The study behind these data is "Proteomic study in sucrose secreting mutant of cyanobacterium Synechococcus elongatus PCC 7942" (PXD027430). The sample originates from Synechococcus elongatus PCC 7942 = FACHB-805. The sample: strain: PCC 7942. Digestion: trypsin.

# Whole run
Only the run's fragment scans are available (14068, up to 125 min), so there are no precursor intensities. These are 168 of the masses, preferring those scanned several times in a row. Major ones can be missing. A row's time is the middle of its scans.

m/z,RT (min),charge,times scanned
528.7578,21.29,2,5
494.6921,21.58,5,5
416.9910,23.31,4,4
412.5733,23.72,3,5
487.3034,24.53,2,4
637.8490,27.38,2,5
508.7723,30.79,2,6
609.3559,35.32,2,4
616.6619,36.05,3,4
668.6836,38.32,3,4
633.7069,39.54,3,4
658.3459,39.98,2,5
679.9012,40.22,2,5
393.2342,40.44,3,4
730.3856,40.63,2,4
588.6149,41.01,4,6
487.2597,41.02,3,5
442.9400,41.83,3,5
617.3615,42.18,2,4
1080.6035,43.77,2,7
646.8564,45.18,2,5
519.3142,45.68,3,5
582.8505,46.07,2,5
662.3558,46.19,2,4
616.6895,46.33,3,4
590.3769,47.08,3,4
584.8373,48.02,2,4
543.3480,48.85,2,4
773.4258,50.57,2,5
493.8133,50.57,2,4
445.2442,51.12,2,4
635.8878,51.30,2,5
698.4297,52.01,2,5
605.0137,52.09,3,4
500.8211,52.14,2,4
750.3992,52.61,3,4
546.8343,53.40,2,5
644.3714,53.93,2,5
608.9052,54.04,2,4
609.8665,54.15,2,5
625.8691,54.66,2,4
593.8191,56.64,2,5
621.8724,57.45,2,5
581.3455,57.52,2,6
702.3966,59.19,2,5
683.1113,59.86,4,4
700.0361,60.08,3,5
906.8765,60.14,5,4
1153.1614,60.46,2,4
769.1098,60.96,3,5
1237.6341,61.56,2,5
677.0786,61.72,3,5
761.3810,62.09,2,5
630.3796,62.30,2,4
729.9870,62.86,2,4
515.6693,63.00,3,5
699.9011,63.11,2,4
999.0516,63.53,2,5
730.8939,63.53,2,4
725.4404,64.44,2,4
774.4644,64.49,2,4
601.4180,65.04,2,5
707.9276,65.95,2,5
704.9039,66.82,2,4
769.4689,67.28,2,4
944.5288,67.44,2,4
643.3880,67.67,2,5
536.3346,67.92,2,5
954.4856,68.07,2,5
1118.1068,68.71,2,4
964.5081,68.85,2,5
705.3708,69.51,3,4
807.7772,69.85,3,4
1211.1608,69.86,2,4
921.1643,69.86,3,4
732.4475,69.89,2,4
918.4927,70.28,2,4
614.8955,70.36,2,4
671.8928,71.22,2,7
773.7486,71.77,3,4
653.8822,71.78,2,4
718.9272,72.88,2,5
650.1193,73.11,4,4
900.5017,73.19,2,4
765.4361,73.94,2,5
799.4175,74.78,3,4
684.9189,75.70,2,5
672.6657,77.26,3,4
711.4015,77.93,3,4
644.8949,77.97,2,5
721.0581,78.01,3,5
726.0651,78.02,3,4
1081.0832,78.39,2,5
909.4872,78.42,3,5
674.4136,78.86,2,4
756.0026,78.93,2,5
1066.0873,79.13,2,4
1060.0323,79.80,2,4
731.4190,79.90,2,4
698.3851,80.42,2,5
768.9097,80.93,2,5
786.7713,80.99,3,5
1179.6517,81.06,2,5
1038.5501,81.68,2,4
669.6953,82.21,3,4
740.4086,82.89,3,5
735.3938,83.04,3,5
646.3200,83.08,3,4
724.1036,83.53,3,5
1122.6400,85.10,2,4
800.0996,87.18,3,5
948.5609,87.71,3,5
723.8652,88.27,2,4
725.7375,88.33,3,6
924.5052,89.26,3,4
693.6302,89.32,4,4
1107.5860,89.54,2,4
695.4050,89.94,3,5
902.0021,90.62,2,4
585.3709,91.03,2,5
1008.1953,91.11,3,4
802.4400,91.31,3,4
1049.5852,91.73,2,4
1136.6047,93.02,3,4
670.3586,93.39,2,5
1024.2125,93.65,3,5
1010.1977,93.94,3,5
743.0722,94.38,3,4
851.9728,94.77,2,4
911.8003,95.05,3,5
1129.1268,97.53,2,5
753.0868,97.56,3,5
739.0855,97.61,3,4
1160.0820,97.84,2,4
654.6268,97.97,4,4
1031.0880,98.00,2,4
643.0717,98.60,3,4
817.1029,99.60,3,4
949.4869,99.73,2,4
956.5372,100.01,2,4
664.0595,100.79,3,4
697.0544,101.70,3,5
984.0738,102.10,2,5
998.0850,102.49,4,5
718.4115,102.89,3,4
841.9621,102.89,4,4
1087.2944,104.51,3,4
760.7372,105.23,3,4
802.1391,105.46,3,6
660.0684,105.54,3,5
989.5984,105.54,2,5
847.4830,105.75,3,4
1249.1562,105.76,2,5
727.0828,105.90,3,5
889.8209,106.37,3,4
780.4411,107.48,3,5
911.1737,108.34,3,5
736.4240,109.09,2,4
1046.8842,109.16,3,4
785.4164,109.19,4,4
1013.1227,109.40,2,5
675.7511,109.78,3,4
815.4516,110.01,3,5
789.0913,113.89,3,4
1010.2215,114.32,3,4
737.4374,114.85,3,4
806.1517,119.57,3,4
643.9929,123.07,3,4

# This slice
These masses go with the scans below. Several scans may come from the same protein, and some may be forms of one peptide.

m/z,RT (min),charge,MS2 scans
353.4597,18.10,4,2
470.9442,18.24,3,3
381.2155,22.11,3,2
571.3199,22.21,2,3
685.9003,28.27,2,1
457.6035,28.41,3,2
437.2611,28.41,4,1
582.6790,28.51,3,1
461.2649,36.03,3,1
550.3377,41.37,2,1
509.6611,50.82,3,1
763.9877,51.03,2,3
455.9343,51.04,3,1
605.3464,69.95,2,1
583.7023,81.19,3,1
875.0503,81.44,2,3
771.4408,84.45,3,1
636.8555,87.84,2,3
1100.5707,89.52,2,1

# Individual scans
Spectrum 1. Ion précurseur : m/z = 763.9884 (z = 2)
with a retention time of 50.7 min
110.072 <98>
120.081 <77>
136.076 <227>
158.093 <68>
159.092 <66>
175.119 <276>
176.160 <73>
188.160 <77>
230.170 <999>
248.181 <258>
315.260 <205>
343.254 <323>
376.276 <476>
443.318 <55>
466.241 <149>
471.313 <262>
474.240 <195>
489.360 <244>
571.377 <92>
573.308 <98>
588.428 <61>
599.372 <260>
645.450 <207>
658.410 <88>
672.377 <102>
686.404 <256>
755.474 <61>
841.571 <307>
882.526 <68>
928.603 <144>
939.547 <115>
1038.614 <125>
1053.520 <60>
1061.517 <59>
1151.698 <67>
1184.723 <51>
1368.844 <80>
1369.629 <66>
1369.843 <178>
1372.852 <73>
Ranked matches:
  (tmt)-LQQSPVGVIK(tmt), 99%
Source protein: Cytochrome b6-f complex subunit PetP (Synpcc7942_2086, Q31LF3)
Labelled peaks:
110.072 <98> ?
120.081 <77> ?
136.076 <227> ?
158.093 <68> ?
159.092 <66> ?
175.119 <276> ?
176.160 <73> ?
188.160 <77> ?
230.170 <999> whole tag
248.181 <258> ?
315.260 <205> a1
343.254 <323> b1
376.276 <476> y1
443.318 <55> a2
466.241 <149> ?
471.313 <262> b2
474.240 <195> ?
489.360 <244> y2
571.377 <92> a3
573.308 <98> ?
588.428 <61> y3
599.372 <260> b3
645.450 <207> y4
658.410 <88> a4
672.377 <102> ?
686.404 <256> b4
755.474 <61> p-17^2+
841.571 <307> y6
882.526 <68> b6
928.603 <144> y7
939.547 <115> b7
1038.614 <125> b8
1053.520 <60> ?
1061.517 <59> ?
1151.698 <67> b9
1184.723 <51> y9
1368.844 <80> ?
1369.629 <66> ?
1369.843 <178> ?
1372.852 <73> ?

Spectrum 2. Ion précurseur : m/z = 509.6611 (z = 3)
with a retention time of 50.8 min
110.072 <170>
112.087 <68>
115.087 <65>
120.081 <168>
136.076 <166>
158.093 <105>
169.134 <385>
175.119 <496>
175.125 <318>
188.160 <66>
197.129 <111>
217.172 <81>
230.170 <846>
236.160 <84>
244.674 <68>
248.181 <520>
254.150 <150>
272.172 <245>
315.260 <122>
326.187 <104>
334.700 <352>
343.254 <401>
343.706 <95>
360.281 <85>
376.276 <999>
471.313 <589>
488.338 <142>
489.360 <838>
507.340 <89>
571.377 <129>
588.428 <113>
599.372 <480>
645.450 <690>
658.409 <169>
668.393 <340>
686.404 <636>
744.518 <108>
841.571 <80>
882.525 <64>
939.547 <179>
The same neutral mass as scan 1, at another charge and at about the same time. Shared peaks include scan 1's b4, b6, b7, y1, y2, y3, y4 and y6.
Ranked matches:
  (tmt)-LQQSPVGVIK(tmt), 99%
Source protein: Cytochrome b6-f complex subunit PetP (Synpcc7942_2086, Q31LF3)
Labelled peaks:
110.072 <170> ?
112.087 <68> ?
115.087 <65> ?
120.081 <168> ?
136.076 <166> ?
158.093 <105> ?
169.134 <385> internal PV-28
175.119 <496> ?
175.125 <318> ?
188.160 <66> ?
197.129 <111> internal PV
217.172 <81> ?
230.170 <846> whole tag
236.160 <84> ?
244.674 <68> ?
248.181 <520> ?
254.150 <150> internal PVG
272.172 <245> ?
315.260 <122> a1
326.187 <104> ?
334.700 <352> ?
343.254 <401> b1
343.706 <95> ?
360.281 <85> ?
376.276 <999> y1
471.313 <589> b2
488.338 <142> ?
489.360 <838> y2
507.340 <89> ?
571.377 <129> a3
588.428 <113> y3
599.372 <480> b3
645.450 <690> y4
658.409 <169> a4
668.393 <340> b4-18
686.404 <636> b4
744.518 <108> y5
841.571 <80> y6
882.525 <64> b6
939.547 <179> b7

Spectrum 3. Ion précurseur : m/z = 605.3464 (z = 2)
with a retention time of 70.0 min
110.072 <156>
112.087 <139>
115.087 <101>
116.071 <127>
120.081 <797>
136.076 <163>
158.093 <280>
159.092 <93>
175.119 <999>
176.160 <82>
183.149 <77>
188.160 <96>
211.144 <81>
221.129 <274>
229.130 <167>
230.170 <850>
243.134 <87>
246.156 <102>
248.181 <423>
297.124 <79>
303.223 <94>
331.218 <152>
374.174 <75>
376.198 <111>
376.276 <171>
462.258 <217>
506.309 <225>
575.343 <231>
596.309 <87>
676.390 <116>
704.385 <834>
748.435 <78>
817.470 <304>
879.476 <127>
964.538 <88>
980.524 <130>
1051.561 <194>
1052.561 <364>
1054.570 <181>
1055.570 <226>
Ranked matches:
  (tmt)-TMLEIFAR, 99%
Source protein: Putative ATP-dependent Clp protease proteolytic subunit-like (clpR, Q9L4P4)
Labelled peaks:
110.072 <156> ?
112.087 <139> R-17 immonium
115.087 <101> ?
116.071 <127> ?
120.081 <797> F immonium
136.076 <163> ?
158.093 <280> y1-17
159.092 <93> ?
175.119 <999> y1
176.160 <82> ?
183.149 <77> ?
188.160 <96> ?
211.144 <81> ?
221.129 <274> ?
229.130 <167> y2-17
230.170 <850> whole tag
243.134 <87> internal LE
246.156 <102> y2
248.181 <423> ?
297.124 <79> ?
303.223 <94> a1
331.218 <152> b1
374.174 <75> internal MLE
376.198 <111> y3-17
376.276 <171> ?
462.258 <217> b2
506.309 <225> y4
575.343 <231> b3
596.309 <87> ?
676.390 <116> a4
704.385 <834> b4
748.435 <78> y6
817.470 <304> b5
879.476 <127> y7
964.538 <88> b6
980.524 <130> ?
1051.561 <194> ?
1052.561 <364> ?
1054.570 <181> ?
1055.570 <226> ?

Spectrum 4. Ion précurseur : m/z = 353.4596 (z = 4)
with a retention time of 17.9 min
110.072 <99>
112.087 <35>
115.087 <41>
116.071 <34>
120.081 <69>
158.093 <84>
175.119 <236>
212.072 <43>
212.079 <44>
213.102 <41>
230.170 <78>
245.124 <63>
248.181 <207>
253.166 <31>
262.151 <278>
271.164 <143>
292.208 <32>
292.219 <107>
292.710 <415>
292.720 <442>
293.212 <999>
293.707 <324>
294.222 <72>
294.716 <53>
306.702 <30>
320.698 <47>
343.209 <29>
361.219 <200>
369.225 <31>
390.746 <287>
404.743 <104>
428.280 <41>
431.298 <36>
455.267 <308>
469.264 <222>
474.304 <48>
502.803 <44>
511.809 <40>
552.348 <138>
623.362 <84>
Ranked matches:
  IRDRVPAELVSR, 99%
Source protein: Cytochrome b6-f complex subunit PetP (Synpcc7942_2086, Q31LF3)
Labelled peaks:
110.072 <99> ?
112.087 <35> R-17 immonium
115.087 <41> ?
116.071 <34> ?
120.081 <69> ?
158.093 <84> y1-17
175.119 <236> y1
212.072 <43> ?
212.079 <44> ?
213.102 <41> ?
230.170 <78> ?
245.124 <63> y2-17
248.181 <207> ?
253.166 <31> b2-17
262.151 <278> y2
271.164 <143> b4^2+
292.208 <32> ?
292.219 <107> ?
292.710 <415> ?
292.720 <442> ?
293.212 <999> ?
293.707 <324> ?
294.222 <72> ?
294.716 <53> ?
306.702 <30> ?
320.698 <47> b5^2+
343.209 <29> y3-18
361.219 <200> y3
369.225 <31> b6^2+
390.746 <287> ?
404.743 <104> b7^2+
428.280 <41> ?
431.298 <36> ?
455.267 <308> ?
469.264 <222> b8^2+
474.304 <48> y4
502.803 <44> ?
511.809 <40> ?
552.348 <138> ?
623.362 <84> b5-17

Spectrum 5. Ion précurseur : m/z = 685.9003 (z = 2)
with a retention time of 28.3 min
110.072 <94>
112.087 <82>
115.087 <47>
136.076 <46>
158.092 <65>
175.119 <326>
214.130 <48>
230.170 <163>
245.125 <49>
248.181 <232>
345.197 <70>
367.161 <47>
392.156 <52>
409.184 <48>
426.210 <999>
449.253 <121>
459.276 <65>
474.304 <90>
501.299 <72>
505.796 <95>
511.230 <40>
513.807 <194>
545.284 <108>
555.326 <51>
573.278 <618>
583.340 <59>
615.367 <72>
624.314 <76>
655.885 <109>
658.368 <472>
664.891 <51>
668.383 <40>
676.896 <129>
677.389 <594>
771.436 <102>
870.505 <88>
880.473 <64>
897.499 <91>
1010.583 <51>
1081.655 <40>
Relative to scan 4, the neutral mass is about 40.02 Da lighter. Shared peaks include that scan's y1 and y4. Moved by the same mass, divided by the ion's charge: that scan's b8^2+ to 449.253 (b6^2+ here).
Ranked matches:
  (tmt)-DRVPAELVSR, 99%
Source protein: Cytochrome b6-f complex subunit PetP (Synpcc7942_2086, Q31LF3)
Labelled peaks:
110.072 <94> ?
112.087 <82> R-17 immonium
115.087 <47> ?
136.076 <46> ?
158.092 <65> y1-17
175.119 <326> y1
214.130 <48> ?
230.170 <163> whole tag
245.125 <49> y2-17
248.181 <232> ?
345.197 <70> b1
367.161 <47> ?
392.156 <52> ?
409.184 <48> ?
426.210 <999> ?
449.253 <121> b6^2+
459.276 <65> ?
474.304 <90> y4
501.299 <72> b2
505.796 <95> b7^2+
511.230 <40> ?
513.807 <194> y9^2+
545.284 <108> ?
555.326 <51> b8^2+
573.278 <618> ?
583.340 <59> b3-17
615.367 <72> ?
624.314 <76> ?
655.885 <109> ?
658.368 <472> ?
664.891 <51> ?
668.383 <40> ?
676.896 <129> p-18^2+
677.389 <594> p-17^2+
771.436 <102> y7
870.505 <88> y8
880.473 <64> b6-17
897.499 <91> b6
1010.583 <51> b7
1081.655 <40> ?

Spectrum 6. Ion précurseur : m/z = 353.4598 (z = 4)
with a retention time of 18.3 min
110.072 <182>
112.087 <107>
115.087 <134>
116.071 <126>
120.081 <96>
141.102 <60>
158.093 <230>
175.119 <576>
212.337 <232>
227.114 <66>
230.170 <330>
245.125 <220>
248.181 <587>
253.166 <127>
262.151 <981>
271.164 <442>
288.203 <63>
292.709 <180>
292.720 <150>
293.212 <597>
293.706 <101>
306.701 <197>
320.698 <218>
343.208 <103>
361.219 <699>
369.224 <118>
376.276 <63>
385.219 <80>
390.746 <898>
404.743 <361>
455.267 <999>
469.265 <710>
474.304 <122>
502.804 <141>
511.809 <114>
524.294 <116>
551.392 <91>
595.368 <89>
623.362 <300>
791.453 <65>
Same precursor as scan 4 and at about the same time. Recurring here: scan 4's b5^2+, b6^2+, b7^2+, b8^2+, y1, y2, y3 and y4.
Ranked matches:
  IRDRVPAELVSR, 99%
Source protein: Cytochrome b6-f complex subunit PetP (Synpcc7942_2086, Q31LF3)
Labelled peaks:
110.072 <182> ?
112.087 <107> R-17 immonium
115.087 <134> ?
116.071 <126> ?
120.081 <96> ?
141.102 <60> ?
158.093 <230> y1-17
175.119 <576> y1
212.337 <232> ?
227.114 <66> ?
230.170 <330> ?
245.125 <220> y2-17
248.181 <587> ?
253.166 <127> b2-17
262.151 <981> y2
271.164 <442> b4^2+
288.203 <63> ?
292.709 <180> ?
292.720 <150> ?
293.212 <597> ?
293.706 <101> ?
306.701 <197> ?
320.698 <218> b5^2+
343.208 <103> y3-18
361.219 <699> y3
369.224 <118> b6^2+
376.276 <63> ?
385.219 <80> b3
390.746 <898> ?
404.743 <361> b7^2+
455.267 <999> ?
469.265 <710> b8^2+
474.304 <122> y4
502.804 <141> ?
511.809 <114> ?
524.294 <116> b4-17
551.392 <91> ?
595.368 <89> ?
623.362 <300> b5-17
791.453 <65> b7-17

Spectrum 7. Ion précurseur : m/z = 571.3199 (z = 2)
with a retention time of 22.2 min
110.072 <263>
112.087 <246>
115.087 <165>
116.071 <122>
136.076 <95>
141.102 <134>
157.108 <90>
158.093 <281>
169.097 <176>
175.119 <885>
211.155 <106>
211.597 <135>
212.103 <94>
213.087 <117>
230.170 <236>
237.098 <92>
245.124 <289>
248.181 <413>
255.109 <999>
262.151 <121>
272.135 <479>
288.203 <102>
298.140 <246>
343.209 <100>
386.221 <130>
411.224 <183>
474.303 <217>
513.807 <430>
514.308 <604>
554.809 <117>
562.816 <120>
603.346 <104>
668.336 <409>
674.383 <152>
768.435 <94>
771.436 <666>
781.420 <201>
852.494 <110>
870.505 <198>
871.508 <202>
Relative to scan 5, this peptide measures about 229.16 Da lighter. Shared peaks include scan 5's y1, y4, y7, y8 and y9^2+. Shifted by that mass: that scan's b2 to 272.135, b6 to 668.336, b7 to 781.420.
Ranked matches:
  DRVPAELVSR, 99%
Source protein: Cytochrome b6-f complex subunit PetP (Synpcc7942_2086, Q31LF3)
Labelled peaks:
110.072 <263> ?
112.087 <246> R-17 immonium
115.087 <165> ?
116.071 <122> ?
136.076 <95> ?
141.102 <134> internal PA-28
157.108 <90> y1-18
158.093 <281> y1-17
169.097 <176> internal PA
175.119 <885> y1
211.155 <106> ?
211.597 <135> ?
212.103 <94> ?
213.087 <117> ?
230.170 <236> ?
237.098 <92> ?
245.124 <289> y2-17
248.181 <413> ?
255.109 <999> b2-17
262.151 <121> y2
272.135 <479> b2
288.203 <102> ?
298.140 <246> internal PAE
343.209 <100> a3
386.221 <130> y7^2+
411.224 <183> internal PAEL
474.303 <217> y4
513.807 <430> y9^2+
514.308 <604> ?
554.809 <117> ?
562.816 <120> ?
603.346 <104> y5
668.336 <409> b6
674.383 <152> y6
768.435 <94> ?
771.436 <666> y7
781.420 <201> b7
852.494 <110> y8-18
870.505 <198> y8
871.508 <202> y8 isotope

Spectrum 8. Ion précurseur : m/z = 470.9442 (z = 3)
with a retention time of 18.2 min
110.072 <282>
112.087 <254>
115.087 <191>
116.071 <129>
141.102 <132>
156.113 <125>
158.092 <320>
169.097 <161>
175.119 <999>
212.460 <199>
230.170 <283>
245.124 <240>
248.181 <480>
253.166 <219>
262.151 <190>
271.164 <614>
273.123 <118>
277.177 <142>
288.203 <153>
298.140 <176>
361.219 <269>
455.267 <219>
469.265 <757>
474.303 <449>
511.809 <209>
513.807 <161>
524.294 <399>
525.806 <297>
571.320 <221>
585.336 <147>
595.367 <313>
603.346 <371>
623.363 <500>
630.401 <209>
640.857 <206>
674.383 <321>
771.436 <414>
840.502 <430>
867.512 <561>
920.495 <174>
Same neutral mass as scan 6, in a different charge state and at about the same time. Shared peaks include that scan's b4^2+, b8^2+, y1, y2, y3 and y4.
Ranked matches:
  IRDRVPAELVSR, 99%
Source protein: Cytochrome b6-f complex subunit PetP (Synpcc7942_2086, Q31LF3)
Labelled peaks:
110.072 <282> ?
112.087 <254> R-17 immonium
115.087 <191> ?
116.071 <129> ?
141.102 <132> internal PA-28
156.113 <125> ?
158.092 <320> y1-17
169.097 <161> internal PA
175.119 <999> y1
212.460 <199> ?
230.170 <283> ?
245.124 <240> y2-17
248.181 <480> ?
253.166 <219> b2-17
262.151 <190> y2
271.164 <614> b4^2+
273.123 <118> ?
277.177 <142> ?
288.203 <153> ?
298.140 <176> internal PAE
361.219 <269> y3
455.267 <219> ?
469.265 <757> b8^2+
474.303 <449> y4
511.809 <209> ?
513.807 <161> y9^2+
524.294 <399> b4-17
525.806 <297> b9^2+
571.320 <221> y10^2+
585.336 <147> y5-18
595.367 <313> ?
603.346 <371> y5
623.363 <500> b5-17
630.401 <209> ?
640.857 <206> y11-17^2+
674.383 <321> y6
771.436 <414> y7
840.502 <430> ?
867.512 <561> ?
920.495 <174> b8-17

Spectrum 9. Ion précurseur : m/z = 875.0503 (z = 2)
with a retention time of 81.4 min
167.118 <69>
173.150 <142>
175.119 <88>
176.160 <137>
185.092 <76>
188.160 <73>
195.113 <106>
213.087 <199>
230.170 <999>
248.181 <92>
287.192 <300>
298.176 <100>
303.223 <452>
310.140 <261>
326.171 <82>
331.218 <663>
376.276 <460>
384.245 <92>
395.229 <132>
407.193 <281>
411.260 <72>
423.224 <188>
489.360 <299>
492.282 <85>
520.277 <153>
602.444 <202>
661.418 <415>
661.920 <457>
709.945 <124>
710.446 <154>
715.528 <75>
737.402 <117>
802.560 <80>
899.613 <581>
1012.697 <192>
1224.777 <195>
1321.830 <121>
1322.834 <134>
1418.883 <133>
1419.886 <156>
Ranked matches:
  (tmt)-TPPPDLPSLLLK(tmt), 99%
Source protein: Putative ATP-dependent Clp protease proteolytic subunit-like (clpR, Q9L4P4)
Labelled peaks:
167.118 <69> internal PP-28
173.150 <142> ?
175.119 <88> ?
176.160 <137> ?
185.092 <76> internal PS
188.160 <73> ?
195.113 <106> internal PP
213.087 <199> internal PD
230.170 <999> whole tag
248.181 <92> ?
287.192 <300> ?
298.176 <100> internal LPS
303.223 <452> a1
310.140 <261> internal PPD
326.171 <82> internal PDL
331.218 <663> b1
376.276 <460> y1
384.245 <92> ?
395.229 <132> ?
407.193 <281> internal PPPD
411.260 <72> internal LPSL
423.224 <188> internal PPDL
489.360 <299> y2
492.282 <85> ?
520.277 <153> internal PPPDL
602.444 <202> y3
661.418 <415> y10^2+
661.920 <457> y10^2+ isotope
709.945 <124> y11^2+
710.446 <154> y11^2+ isotope
715.528 <75> y4
737.402 <117> b5
802.560 <80> y5
899.613 <581> y6
1012.697 <192> y7
1224.777 <195> y9
1321.830 <121> y10
1322.834 <134> y10 isotope
1418.883 <133> y11
1419.886 <156> y11 isotope

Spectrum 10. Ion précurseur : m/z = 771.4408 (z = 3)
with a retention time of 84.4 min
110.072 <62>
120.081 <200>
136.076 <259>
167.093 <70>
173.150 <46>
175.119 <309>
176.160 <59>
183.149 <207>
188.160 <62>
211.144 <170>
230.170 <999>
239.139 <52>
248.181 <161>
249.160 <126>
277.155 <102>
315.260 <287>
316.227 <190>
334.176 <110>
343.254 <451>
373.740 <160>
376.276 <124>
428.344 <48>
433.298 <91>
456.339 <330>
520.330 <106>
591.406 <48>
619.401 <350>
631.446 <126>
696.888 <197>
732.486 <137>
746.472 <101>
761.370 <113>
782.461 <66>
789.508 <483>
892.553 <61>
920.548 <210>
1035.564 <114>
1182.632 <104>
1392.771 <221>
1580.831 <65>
Ranked matches:
  (tmt)-IIYLGMPLFSSDDVK(tmt)R, 99%
Source protein: Putative ATP-dependent Clp protease proteolytic subunit-like (clpR, Q9L4P4)
Labelled peaks:
110.072 <62> ?
120.081 <200> F immonium
136.076 <259> Y immonium
167.093 <70> ?
173.150 <46> ?
175.119 <309> y1
176.160 <59> ?
183.149 <207> internal PL-28
188.160 <62> ?
211.144 <170> internal PL
230.170 <999> whole tag
239.139 <52> ?
248.181 <161> ?
249.160 <126> internal IY-28
277.155 <102> internal IY
315.260 <287> a1
316.227 <190> y3^2+
334.176 <110> internal YLG
343.254 <451> b1
373.740 <160> y4^2+
376.276 <124> ?
428.344 <48> a2
433.298 <91> ?
456.339 <330> b2
520.330 <106> ?
591.406 <48> a3
619.401 <350> b3
631.446 <126> y3
696.888 <197> y10^2+
732.486 <137> b4
746.472 <101> y4
761.370 <113> ?
782.461 <66> ?
789.508 <483> b5
892.553 <61> a6
920.548 <210> b6
1035.564 <114> y7
1182.632 <104> y8
1392.771 <221> y10
1580.831 <65> y12

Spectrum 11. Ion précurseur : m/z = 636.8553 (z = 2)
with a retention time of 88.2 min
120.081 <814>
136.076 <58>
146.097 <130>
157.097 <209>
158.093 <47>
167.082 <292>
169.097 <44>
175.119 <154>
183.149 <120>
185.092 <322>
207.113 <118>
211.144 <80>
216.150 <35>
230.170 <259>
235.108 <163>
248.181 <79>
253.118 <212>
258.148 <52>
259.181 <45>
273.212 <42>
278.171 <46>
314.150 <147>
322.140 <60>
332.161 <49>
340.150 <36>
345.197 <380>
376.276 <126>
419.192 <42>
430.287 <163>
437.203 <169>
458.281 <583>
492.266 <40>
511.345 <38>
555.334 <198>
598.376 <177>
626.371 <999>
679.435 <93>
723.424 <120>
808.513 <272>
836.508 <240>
Ranked matches:
  (tmt)-DLPAPLPSFS, 99%
Source protein: Putative ATP-dependent Clp protease proteolytic subunit-like (clpR, Q9L4P4)
Labelled peaks:
120.081 <814> F immonium
136.076 <58> ?
146.097 <130> ?
157.097 <209> internal PS-28
158.093 <47> ?
167.082 <292> internal PS-18
169.097 <44> internal PA
175.119 <154> ?
183.149 <120> internal LP-28
185.092 <322> internal PS
207.113 <118> ?
211.144 <80> internal LP
216.150 <35> ?
230.170 <259> whole tag
235.108 <163> y2-18
248.181 <79> ?
253.118 <212> y2
258.148 <52> ?
259.181 <45> ?
273.212 <42> ?
278.171 <46> ?
314.150 <147> internal PSF-18
322.140 <60> y3-18
332.161 <49> internal PSF
340.150 <36> y3
345.197 <380> b1
376.276 <126> ?
419.192 <42> y4-18
430.287 <163> a2
437.203 <169> y4
458.281 <583> b2
492.266 <40> ?
511.345 <38> ?
555.334 <198> b3
598.376 <177> a4
626.371 <999> b4
679.435 <93> ?
723.424 <120> b5
808.513 <272> a6
836.508 <240> b6

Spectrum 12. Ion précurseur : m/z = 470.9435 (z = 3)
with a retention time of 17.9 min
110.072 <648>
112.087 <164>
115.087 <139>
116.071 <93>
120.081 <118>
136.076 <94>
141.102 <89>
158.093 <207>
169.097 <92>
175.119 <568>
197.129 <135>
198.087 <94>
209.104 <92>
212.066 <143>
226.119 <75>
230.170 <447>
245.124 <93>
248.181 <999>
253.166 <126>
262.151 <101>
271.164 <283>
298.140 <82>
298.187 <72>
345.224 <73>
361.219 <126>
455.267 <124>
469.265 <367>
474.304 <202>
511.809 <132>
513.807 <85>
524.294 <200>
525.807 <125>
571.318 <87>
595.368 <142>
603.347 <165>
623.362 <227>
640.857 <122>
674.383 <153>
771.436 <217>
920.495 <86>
The same neutral mass as scan 4, at another charge and at about the same time. Shared peaks include that scan's b4^2+, b8^2+, y1, y2, y3 and y4.
Ranked matches:
  IRDRVPAELVSR, 99%
Source protein: Cytochrome b6-f complex subunit PetP (Synpcc7942_2086, Q31LF3)
Labelled peaks:
110.072 <648> ?
112.087 <164> R-17 immonium
115.087 <139> ?
116.071 <93> ?
120.081 <118> ?
136.076 <94> ?
141.102 <89> internal PA-28
158.093 <207> y1-17
169.097 <92> internal PA
175.119 <568> y1
197.129 <135> internal VP
198.087 <94> ?
209.104 <92> ?
212.066 <143> ?
226.119 <75> ?
230.170 <447> ?
245.124 <93> y2-17
248.181 <999> ?
253.166 <126> b2-17
262.151 <101> y2
271.164 <283> b4^2+
298.140 <82> internal PAE
298.187 <72> ?
345.224 <73> ?
361.219 <126> y3
455.267 <124> ?
469.265 <367> b8^2+
474.304 <202> y4
511.809 <132> ?
513.807 <85> y9^2+
524.294 <200> b4-17
525.807 <125> b9^2+
571.318 <87> y10^2+
595.368 <142> ?
603.347 <165> y5
623.362 <227> b5-17
640.857 <122> y11-17^2+
674.383 <153> y6
771.436 <217> y7
920.495 <86> b8-17

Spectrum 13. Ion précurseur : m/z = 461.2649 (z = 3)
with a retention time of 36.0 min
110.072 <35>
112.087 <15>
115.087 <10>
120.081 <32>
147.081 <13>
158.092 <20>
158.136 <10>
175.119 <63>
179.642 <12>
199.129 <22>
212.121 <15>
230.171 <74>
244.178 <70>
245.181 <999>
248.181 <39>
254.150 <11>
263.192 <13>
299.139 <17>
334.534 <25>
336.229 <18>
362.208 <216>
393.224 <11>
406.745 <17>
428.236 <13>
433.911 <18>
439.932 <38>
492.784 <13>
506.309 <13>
Ranked matches:
  (tmt)-RTM(ox)LEIFAR, 90%
Source protein: Putative ATP-dependent Clp protease proteolytic subunit-like (clpR, Q9L4P4)
Labelled peaks:
110.072 <35> ?
112.087 <15> R-17 immonium
115.087 <10> ?
120.081 <32> F immonium
147.081 <13> ?
158.092 <20> y1-17
158.136 <10> ?
175.119 <63> y1
179.642 <12> ?
199.129 <22> ?
212.121 <15> ?
230.171 <74> whole tag
244.178 <70> ?
245.181 <999> ?
248.181 <39> ?
254.150 <11> ?
263.192 <13> ?
299.139 <17> ?
334.534 <25> ?
336.229 <18> ?
362.208 <216> ?
393.224 <11> y3
406.745 <17> ?
428.236 <13> ?
433.911 <18> ?
439.932 <38> p-64^3+
492.784 <13> ?
506.309 <13> y4

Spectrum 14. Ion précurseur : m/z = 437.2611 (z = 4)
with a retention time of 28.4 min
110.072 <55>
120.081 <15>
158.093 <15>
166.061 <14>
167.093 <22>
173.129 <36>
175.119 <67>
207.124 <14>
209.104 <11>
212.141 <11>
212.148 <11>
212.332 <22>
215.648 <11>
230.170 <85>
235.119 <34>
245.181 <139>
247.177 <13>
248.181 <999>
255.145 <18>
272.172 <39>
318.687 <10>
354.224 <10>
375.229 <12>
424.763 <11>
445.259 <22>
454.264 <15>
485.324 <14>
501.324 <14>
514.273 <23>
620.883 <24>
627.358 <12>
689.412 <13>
Ranked matches:
  (tmt)-ASLPHATIVLNQPR, 90%
Source protein: Putative ATP-dependent Clp protease proteolytic subunit-like (clpR, Q9L4P4)
Labelled peaks:
110.072 <55> H immonium
120.081 <15> ?
158.093 <15> y1-17
166.061 <14> ?
167.093 <22> ?
173.129 <36> ?
175.119 <67> y1
207.124 <14> ?
209.104 <11> ?
212.141 <11> ?
212.148 <11> ?
212.332 <22> ?
215.648 <11> ?
230.170 <85> whole tag
235.119 <34> ?
245.181 <139> ?
247.177 <13> ?
248.181 <999> ?
255.145 <18> y2-17
272.172 <39> y2
318.687 <10> ?
354.224 <10> ?
375.229 <12> ?
424.763 <11> ?
445.259 <22> b7-18^2+
454.264 <15> b7^2+
485.324 <14> ?
501.324 <14> b3
514.273 <23> y4
620.883 <24> ?
627.358 <12> y5
689.412 <13> ?

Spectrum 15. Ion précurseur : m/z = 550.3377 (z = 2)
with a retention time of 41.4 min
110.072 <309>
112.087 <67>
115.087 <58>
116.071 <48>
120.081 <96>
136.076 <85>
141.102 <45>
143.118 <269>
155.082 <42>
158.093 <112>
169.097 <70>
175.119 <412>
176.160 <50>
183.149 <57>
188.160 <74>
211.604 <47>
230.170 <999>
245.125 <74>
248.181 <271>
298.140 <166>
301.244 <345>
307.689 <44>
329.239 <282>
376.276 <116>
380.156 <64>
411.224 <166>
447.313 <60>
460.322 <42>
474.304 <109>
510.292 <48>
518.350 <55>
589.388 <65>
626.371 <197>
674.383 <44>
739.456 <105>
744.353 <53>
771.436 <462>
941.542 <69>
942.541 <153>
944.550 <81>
Relative to scan 7, the neutral mass is about 41.96 Da lighter. Shared peaks include that scan's y1, y4, y6 and y7. Moved by the same mass: scan 7's b6 to 626.371 (b4 here), b7 to 739.456 (b5 here).
Ranked matches:
  (tmt)-VPAELVSR, 99%
Source protein: Cytochrome b6-f complex subunit PetP (Synpcc7942_2086, Q31LF3)
Labelled peaks:
110.072 <309> ?
112.087 <67> R-17 immonium
115.087 <58> ?
116.071 <48> ?
120.081 <96> ?
136.076 <85> ?
141.102 <45> ?
143.118 <269> ?
155.082 <42> ?
158.093 <112> y1-17
169.097 <70> ?
175.119 <412> y1
176.160 <50> ?
183.149 <57> ?
188.160 <74> ?
211.604 <47> ?
230.170 <999> whole tag
245.125 <74> y2-17
248.181 <271> ?
298.140 <166> internal PAE
301.244 <345> a1
307.689 <44> ?
329.239 <282> b1
376.276 <116> ?
380.156 <64> ?
411.224 <166> internal PAEL
447.313 <60> ?
460.322 <42> ?
474.304 <109> y4
510.292 <48> internal PAELV
518.350 <55> ?
589.388 <65> ?
626.371 <197> b4
674.383 <44> y6
739.456 <105> b5
744.353 <53> ?
771.436 <462> y7
941.542 <69> ?
942.541 <153> ?
944.550 <81> ?

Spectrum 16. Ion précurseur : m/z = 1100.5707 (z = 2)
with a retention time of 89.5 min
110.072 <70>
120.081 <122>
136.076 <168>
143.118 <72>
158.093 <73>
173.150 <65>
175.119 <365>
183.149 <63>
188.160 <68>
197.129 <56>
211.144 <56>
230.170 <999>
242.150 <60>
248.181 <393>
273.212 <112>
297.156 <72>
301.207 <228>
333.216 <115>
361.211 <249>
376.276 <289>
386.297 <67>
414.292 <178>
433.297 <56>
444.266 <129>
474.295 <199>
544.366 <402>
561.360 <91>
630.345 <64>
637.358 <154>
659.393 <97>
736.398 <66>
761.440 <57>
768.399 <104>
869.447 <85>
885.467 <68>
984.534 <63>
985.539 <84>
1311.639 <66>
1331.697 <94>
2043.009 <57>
Ranked matches:
  (tmt)-MLYMTPAQAVEYGLIDR, 90%
Source protein: Putative ATP-dependent Clp protease proteolytic subunit-like (clpR, Q9L4P4)
Labelled peaks:
110.072 <70> ?
120.081 <122> ?
136.076 <168> Y immonium
143.118 <72> ?
158.093 <73> y1-17
173.150 <65> ?
175.119 <365> y1
183.149 <63> ?
188.160 <68> ?
197.129 <56> ?
211.144 <56> ?
230.170 <999> whole tag
242.150 <60> ?
248.181 <393> ?
273.212 <112> ?
297.156 <72> internal PAQ
301.207 <228> ?
333.216 <115> a1
361.211 <249> b1
376.276 <289> ?
386.297 <67> ?
414.292 <178> ?
433.297 <56> ?
444.266 <129> ?
474.295 <199> b2
544.366 <402> ?
561.360 <91> ?
630.345 <64> ?
637.358 <154> b3
659.393 <97> ?
736.398 <66> y6
761.440 <57> ?
768.399 <104> b4
869.447 <85> b5
885.467 <68> ?
984.534 <63> ?
985.539 <84> ?
1311.639 <66> ?
1331.697 <94> y12
2043.009 <57> ?

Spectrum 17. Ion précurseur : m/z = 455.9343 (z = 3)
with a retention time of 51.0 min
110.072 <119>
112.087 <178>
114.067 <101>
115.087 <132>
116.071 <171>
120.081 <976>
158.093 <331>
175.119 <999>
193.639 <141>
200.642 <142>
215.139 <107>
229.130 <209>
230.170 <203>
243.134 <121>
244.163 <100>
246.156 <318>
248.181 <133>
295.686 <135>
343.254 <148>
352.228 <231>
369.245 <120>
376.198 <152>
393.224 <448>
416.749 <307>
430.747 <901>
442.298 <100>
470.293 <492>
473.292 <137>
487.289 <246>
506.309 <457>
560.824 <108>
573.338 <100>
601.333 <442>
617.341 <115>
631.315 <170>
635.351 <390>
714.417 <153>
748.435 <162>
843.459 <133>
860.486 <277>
Against scan 13, the neutral mass is about 15.99 Da lighter. Recurring here: that scan's y1, y3 and y4.
Ranked matches:
  (tmt)-RTMLEIFAR, 99%
Source protein: Putative ATP-dependent Clp protease proteolytic subunit-like (clpR, Q9L4P4)
Labelled peaks:
110.072 <119> ?
112.087 <178> R-17 immonium
114.067 <101> ?
115.087 <132> ?
116.071 <171> ?
120.081 <976> F immonium
158.093 <331> y1-17
175.119 <999> y1
193.639 <141> b1^2+
200.642 <142> ?
215.139 <107> internal LE-28
229.130 <209> y2-17
230.170 <203> whole tag
243.134 <121> internal LE
244.163 <100> b2^2+
246.156 <318> y2
248.181 <133> ?
295.686 <135> ?
343.254 <148> ?
352.228 <231> ?
369.245 <120> ?
376.198 <152> y3-17
393.224 <448> y3
416.749 <307> ?
430.747 <901> b5^2+
442.298 <100> ?
470.293 <492> b2-17
473.292 <137> ?
487.289 <246> b6^2+
506.309 <457> y4
560.824 <108> b7^2+
573.338 <100> ?
601.333 <442> b3-17
617.341 <115> y5-18
631.315 <170> ?
635.351 <390> y5
714.417 <153> b4-17
748.435 <162> y6
843.459 <133> b5-17
860.486 <277> b5

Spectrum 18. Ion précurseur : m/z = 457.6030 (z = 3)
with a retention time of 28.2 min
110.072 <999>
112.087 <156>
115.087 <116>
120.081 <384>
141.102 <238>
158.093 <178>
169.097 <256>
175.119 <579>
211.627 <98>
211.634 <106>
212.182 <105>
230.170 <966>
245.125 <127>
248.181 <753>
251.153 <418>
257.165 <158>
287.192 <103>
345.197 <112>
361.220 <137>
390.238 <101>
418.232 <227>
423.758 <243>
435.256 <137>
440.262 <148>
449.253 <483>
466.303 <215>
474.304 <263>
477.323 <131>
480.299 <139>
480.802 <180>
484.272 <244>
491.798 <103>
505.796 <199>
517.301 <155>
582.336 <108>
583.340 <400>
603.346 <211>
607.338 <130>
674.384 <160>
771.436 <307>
Same neutral mass as scan 5, at another charge and at about the same time. The peaks in common include scan 5's b1, b6^2+, b7^2+, y1, y4 and y7.
Ranked matches:
  (tmt)-DRVPAELVSR, 99%
Source protein: Cytochrome b6-f complex subunit PetP (Synpcc7942_2086, Q31LF3)
Labelled peaks:
110.072 <999> ?
112.087 <156> R-17 immonium
115.087 <116> ?
120.081 <384> ?
141.102 <238> ?
158.093 <178> y1-17
169.097 <256> ?
175.119 <579> y1
211.627 <98> ?
211.634 <106> ?
212.182 <105> ?
230.170 <966> whole tag
245.125 <127> y2-17
248.181 <753> ?
251.153 <418> b2^2+
257.165 <158> ?
287.192 <103> ?
345.197 <112> b1
361.220 <137> y3
390.238 <101> ?
418.232 <227> ?
423.758 <243> ?
435.256 <137> ?
440.262 <148> ?
449.253 <483> b6^2+
466.303 <215> ?
474.304 <263> y4
477.323 <131> ?
480.299 <139> ?
480.802 <180> ?
484.272 <244> b2-17
491.798 <103> ?
505.796 <199> b7^2+
517.301 <155> ?
582.336 <108> ?
583.340 <400> b3-17
603.346 <211> y5
607.338 <130> ?
674.384 <160> y6
771.436 <307> y7

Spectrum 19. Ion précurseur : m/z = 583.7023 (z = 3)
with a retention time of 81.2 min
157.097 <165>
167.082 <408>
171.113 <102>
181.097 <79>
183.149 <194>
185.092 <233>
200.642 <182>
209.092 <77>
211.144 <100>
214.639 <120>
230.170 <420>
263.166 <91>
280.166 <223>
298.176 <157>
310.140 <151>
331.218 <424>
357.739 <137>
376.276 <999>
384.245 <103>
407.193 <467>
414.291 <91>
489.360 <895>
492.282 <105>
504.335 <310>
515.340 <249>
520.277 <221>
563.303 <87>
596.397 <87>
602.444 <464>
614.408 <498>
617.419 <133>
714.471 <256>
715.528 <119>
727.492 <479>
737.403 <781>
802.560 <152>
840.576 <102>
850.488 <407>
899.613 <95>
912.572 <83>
The same neutral mass as scan 9, in a different charge state and at about the same time. Shared peaks include scan 9's b1, b5, y1, y2, y3, y4, y5 and y6.
Ranked matches:
  (tmt)-TPPPDLPSLLLK(tmt), 99%
Source protein: Putative ATP-dependent Clp protease proteolytic subunit-like (clpR, Q9L4P4)
Labelled peaks:
157.097 <165> internal PS-28
167.082 <408> internal PS-18
171.113 <102> ?
181.097 <79> ?
183.149 <194> internal LP-28
185.092 <233> internal PS
200.642 <182> ?
209.092 <77> ?
211.144 <100> internal LP
214.639 <120> ?
230.170 <420> whole tag
263.166 <91> ?
280.166 <223> internal LPS-18
298.176 <157> internal LPS
310.140 <151> internal PPD
331.218 <424> b1
357.739 <137> ?
376.276 <999> y1
384.245 <103> ?
407.193 <467> internal PPPD
414.291 <91> ?
489.360 <895> y2
492.282 <105> ?
504.335 <310> ?
515.340 <249> ?
520.277 <221> internal PPPDL
563.303 <87> ?
596.397 <87> ?
602.444 <464> y3
614.408 <498> ?
617.419 <133> ?
714.471 <256> ?
715.528 <119> y4
727.492 <479> ?
737.403 <781> b5
802.560 <152> y5
840.576 <102> ?
850.488 <407> b6
899.613 <95> y6
912.572 <83> ?

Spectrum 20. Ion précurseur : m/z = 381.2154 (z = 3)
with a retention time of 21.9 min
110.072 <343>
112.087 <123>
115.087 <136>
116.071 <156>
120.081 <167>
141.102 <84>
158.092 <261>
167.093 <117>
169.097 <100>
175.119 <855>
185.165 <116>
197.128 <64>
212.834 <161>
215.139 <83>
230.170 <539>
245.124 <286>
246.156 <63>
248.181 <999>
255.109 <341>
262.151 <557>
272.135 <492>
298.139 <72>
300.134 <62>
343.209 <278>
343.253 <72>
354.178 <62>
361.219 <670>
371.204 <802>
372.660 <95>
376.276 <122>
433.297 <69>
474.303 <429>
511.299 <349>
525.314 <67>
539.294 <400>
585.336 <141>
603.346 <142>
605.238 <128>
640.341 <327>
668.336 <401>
The same neutral mass as scan 7, at another charge and at about the same time. Shared peaks include that scan's b2, b6, y1, y2, y4 and y5.
Ranked matches:
  DRVPAELVSR, 99%
Source protein: Cytochrome b6-f complex subunit PetP (Synpcc7942_2086, Q31LF3)
Labelled peaks:
110.072 <343> ?
112.087 <123> R-17 immonium
115.087 <136> ?
116.071 <156> ?
120.081 <167> ?
141.102 <84> internal PA-28
158.092 <261> y1-17
167.093 <117> ?
169.097 <100> internal PA
175.119 <855> y1
185.165 <116> ?
197.128 <64> internal VP
212.834 <161> ?
215.139 <83> ?
230.170 <539> ?
245.124 <286> y2-17
246.156 <63> ?
248.181 <999> ?
255.109 <341> b2-17
262.151 <557> y2
272.135 <492> b2
298.139 <72> internal PAE
300.134 <62> ?
343.209 <278> a3
343.253 <72> ?
354.178 <62> b3-17
361.219 <670> y3
371.204 <802> b3
372.660 <95> ?
376.276 <122> ?
433.297 <69> ?
474.303 <429> y4
511.299 <349> a5
525.314 <67> ?
539.294 <400> b5
585.336 <141> y5-18
603.346 <142> y5
605.238 <128> ?
640.341 <327> a6
668.336 <401> b6

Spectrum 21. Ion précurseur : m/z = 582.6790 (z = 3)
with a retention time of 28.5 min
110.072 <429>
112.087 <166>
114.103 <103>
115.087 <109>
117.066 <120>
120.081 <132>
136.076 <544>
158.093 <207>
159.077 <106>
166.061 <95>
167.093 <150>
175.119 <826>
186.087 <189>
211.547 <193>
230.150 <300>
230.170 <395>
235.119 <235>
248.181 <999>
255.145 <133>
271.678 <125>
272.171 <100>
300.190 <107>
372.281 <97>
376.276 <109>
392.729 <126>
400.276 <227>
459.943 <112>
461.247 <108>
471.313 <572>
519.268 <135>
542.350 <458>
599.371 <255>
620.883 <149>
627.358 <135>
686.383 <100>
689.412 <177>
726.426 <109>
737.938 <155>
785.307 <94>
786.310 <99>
The same neutral mass as scan 14, at another charge and at about the same time. Shared peaks include scan 14's y1, y2 and y5.
Ranked matches:
  (tmt)-ASLPHATIVLNQPR, 90%
Source protein: Putative ATP-dependent Clp protease proteolytic subunit-like (clpR, Q9L4P4)
Labelled peaks:
110.072 <429> H immonium
112.087 <166> R-17 immonium
114.103 <103> ?
115.087 <109> ?
117.066 <120> ?
120.081 <132> ?
136.076 <544> ?
158.093 <207> y1-17
159.077 <106> ?
166.061 <95> ?
167.093 <150> ?
175.119 <826> y1
186.087 <189> ?
211.547 <193> ?
230.150 <300> ?
230.170 <395> whole tag
235.119 <235> ?
248.181 <999> ?
255.145 <133> y2-17
271.678 <125> ?
272.171 <100> y2
300.190 <107> ?
372.281 <97> ?
376.276 <109> ?
392.729 <126> ?
400.276 <227> ?
459.943 <112> ?
461.247 <108> ?
471.313 <572> ?
519.268 <135> ?
542.350 <458> ?
599.371 <255> ?
620.883 <149> ?
627.358 <135> y5
686.383 <100> ?
689.412 <177> ?
726.426 <109> y6
737.938 <155> b12^2+
785.307 <94> ?
786.310 <99> ?

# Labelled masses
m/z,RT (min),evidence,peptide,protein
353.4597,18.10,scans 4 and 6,IRDRVPAELVSR,Cytochrome b6-f complex subunit PetP (Q31LF3)
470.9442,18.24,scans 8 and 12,IRDRVPAELVSR,Cytochrome b6-f complex subunit PetP (Q31LF3)
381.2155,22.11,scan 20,DRVPAELVSR,Cytochrome b6-f complex subunit PetP (Q31LF3)
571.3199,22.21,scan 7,DRVPAELVSR,Cytochrome b6-f complex subunit PetP (Q31LF3)
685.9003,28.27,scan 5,(tmt)-DRVPAELVSR,Cytochrome b6-f complex subunit PetP (Q31LF3)
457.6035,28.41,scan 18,(tmt)-DRVPAELVSR,Cytochrome b6-f complex subunit PetP (Q31LF3)
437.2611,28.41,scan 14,(tmt)-ASLPHATIVLNQPR,clpR
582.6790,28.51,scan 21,(tmt)-ASLPHATIVLNQPR,clpR
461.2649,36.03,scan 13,(tmt)-RTM(ox)LEIFAR,clpR
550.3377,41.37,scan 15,(tmt)-VPAELVSR,Cytochrome b6-f complex subunit PetP (Q31LF3)
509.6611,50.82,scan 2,(tmt)-LQQSPVGVIK(tmt),Cytochrome b6-f complex subunit PetP (Q31LF3)
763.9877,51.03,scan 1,(tmt)-LQQSPVGVIK(tmt),Cytochrome b6-f complex subunit PetP (Q31LF3)
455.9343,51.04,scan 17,(tmt)-RTMLEIFAR,clpR
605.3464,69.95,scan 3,(tmt)-TMLEIFAR,clpR
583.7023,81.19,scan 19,(tmt)-TPPPDLPSLLLK(tmt),clpR
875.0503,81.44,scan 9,(tmt)-TPPPDLPSLLLK(tmt),clpR
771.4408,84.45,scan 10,(tmt)-IIYLGMPLFSSDDVK(tmt)R,clpR
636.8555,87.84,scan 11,(tmt)-DLPAPLPSFS,clpR
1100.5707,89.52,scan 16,(tmt)-MLYMTPAQAVEYGLIDR,clpR

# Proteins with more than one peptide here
- Scans 1, 2, 4, 5, 6, 7, 8, 12, 15, 18 and 20: 4 peptides of Cytochrome b6-f complex subunit PetP (Synpcc7942_2086, Q31LF3). These scans cover residues 12-33 of its 66 residues.
- Scans 3, 9, 10, 11, 13, 14, 16, 17, 19 and 21: 7 peptides of Putative ATP-dependent Clp protease proteolytic subunit-like (clpR, Q9L4P4). These scans cover residues 20-31, 34-49, 137-150, 172-180, 196-212 and 219-228 of its 228 residues.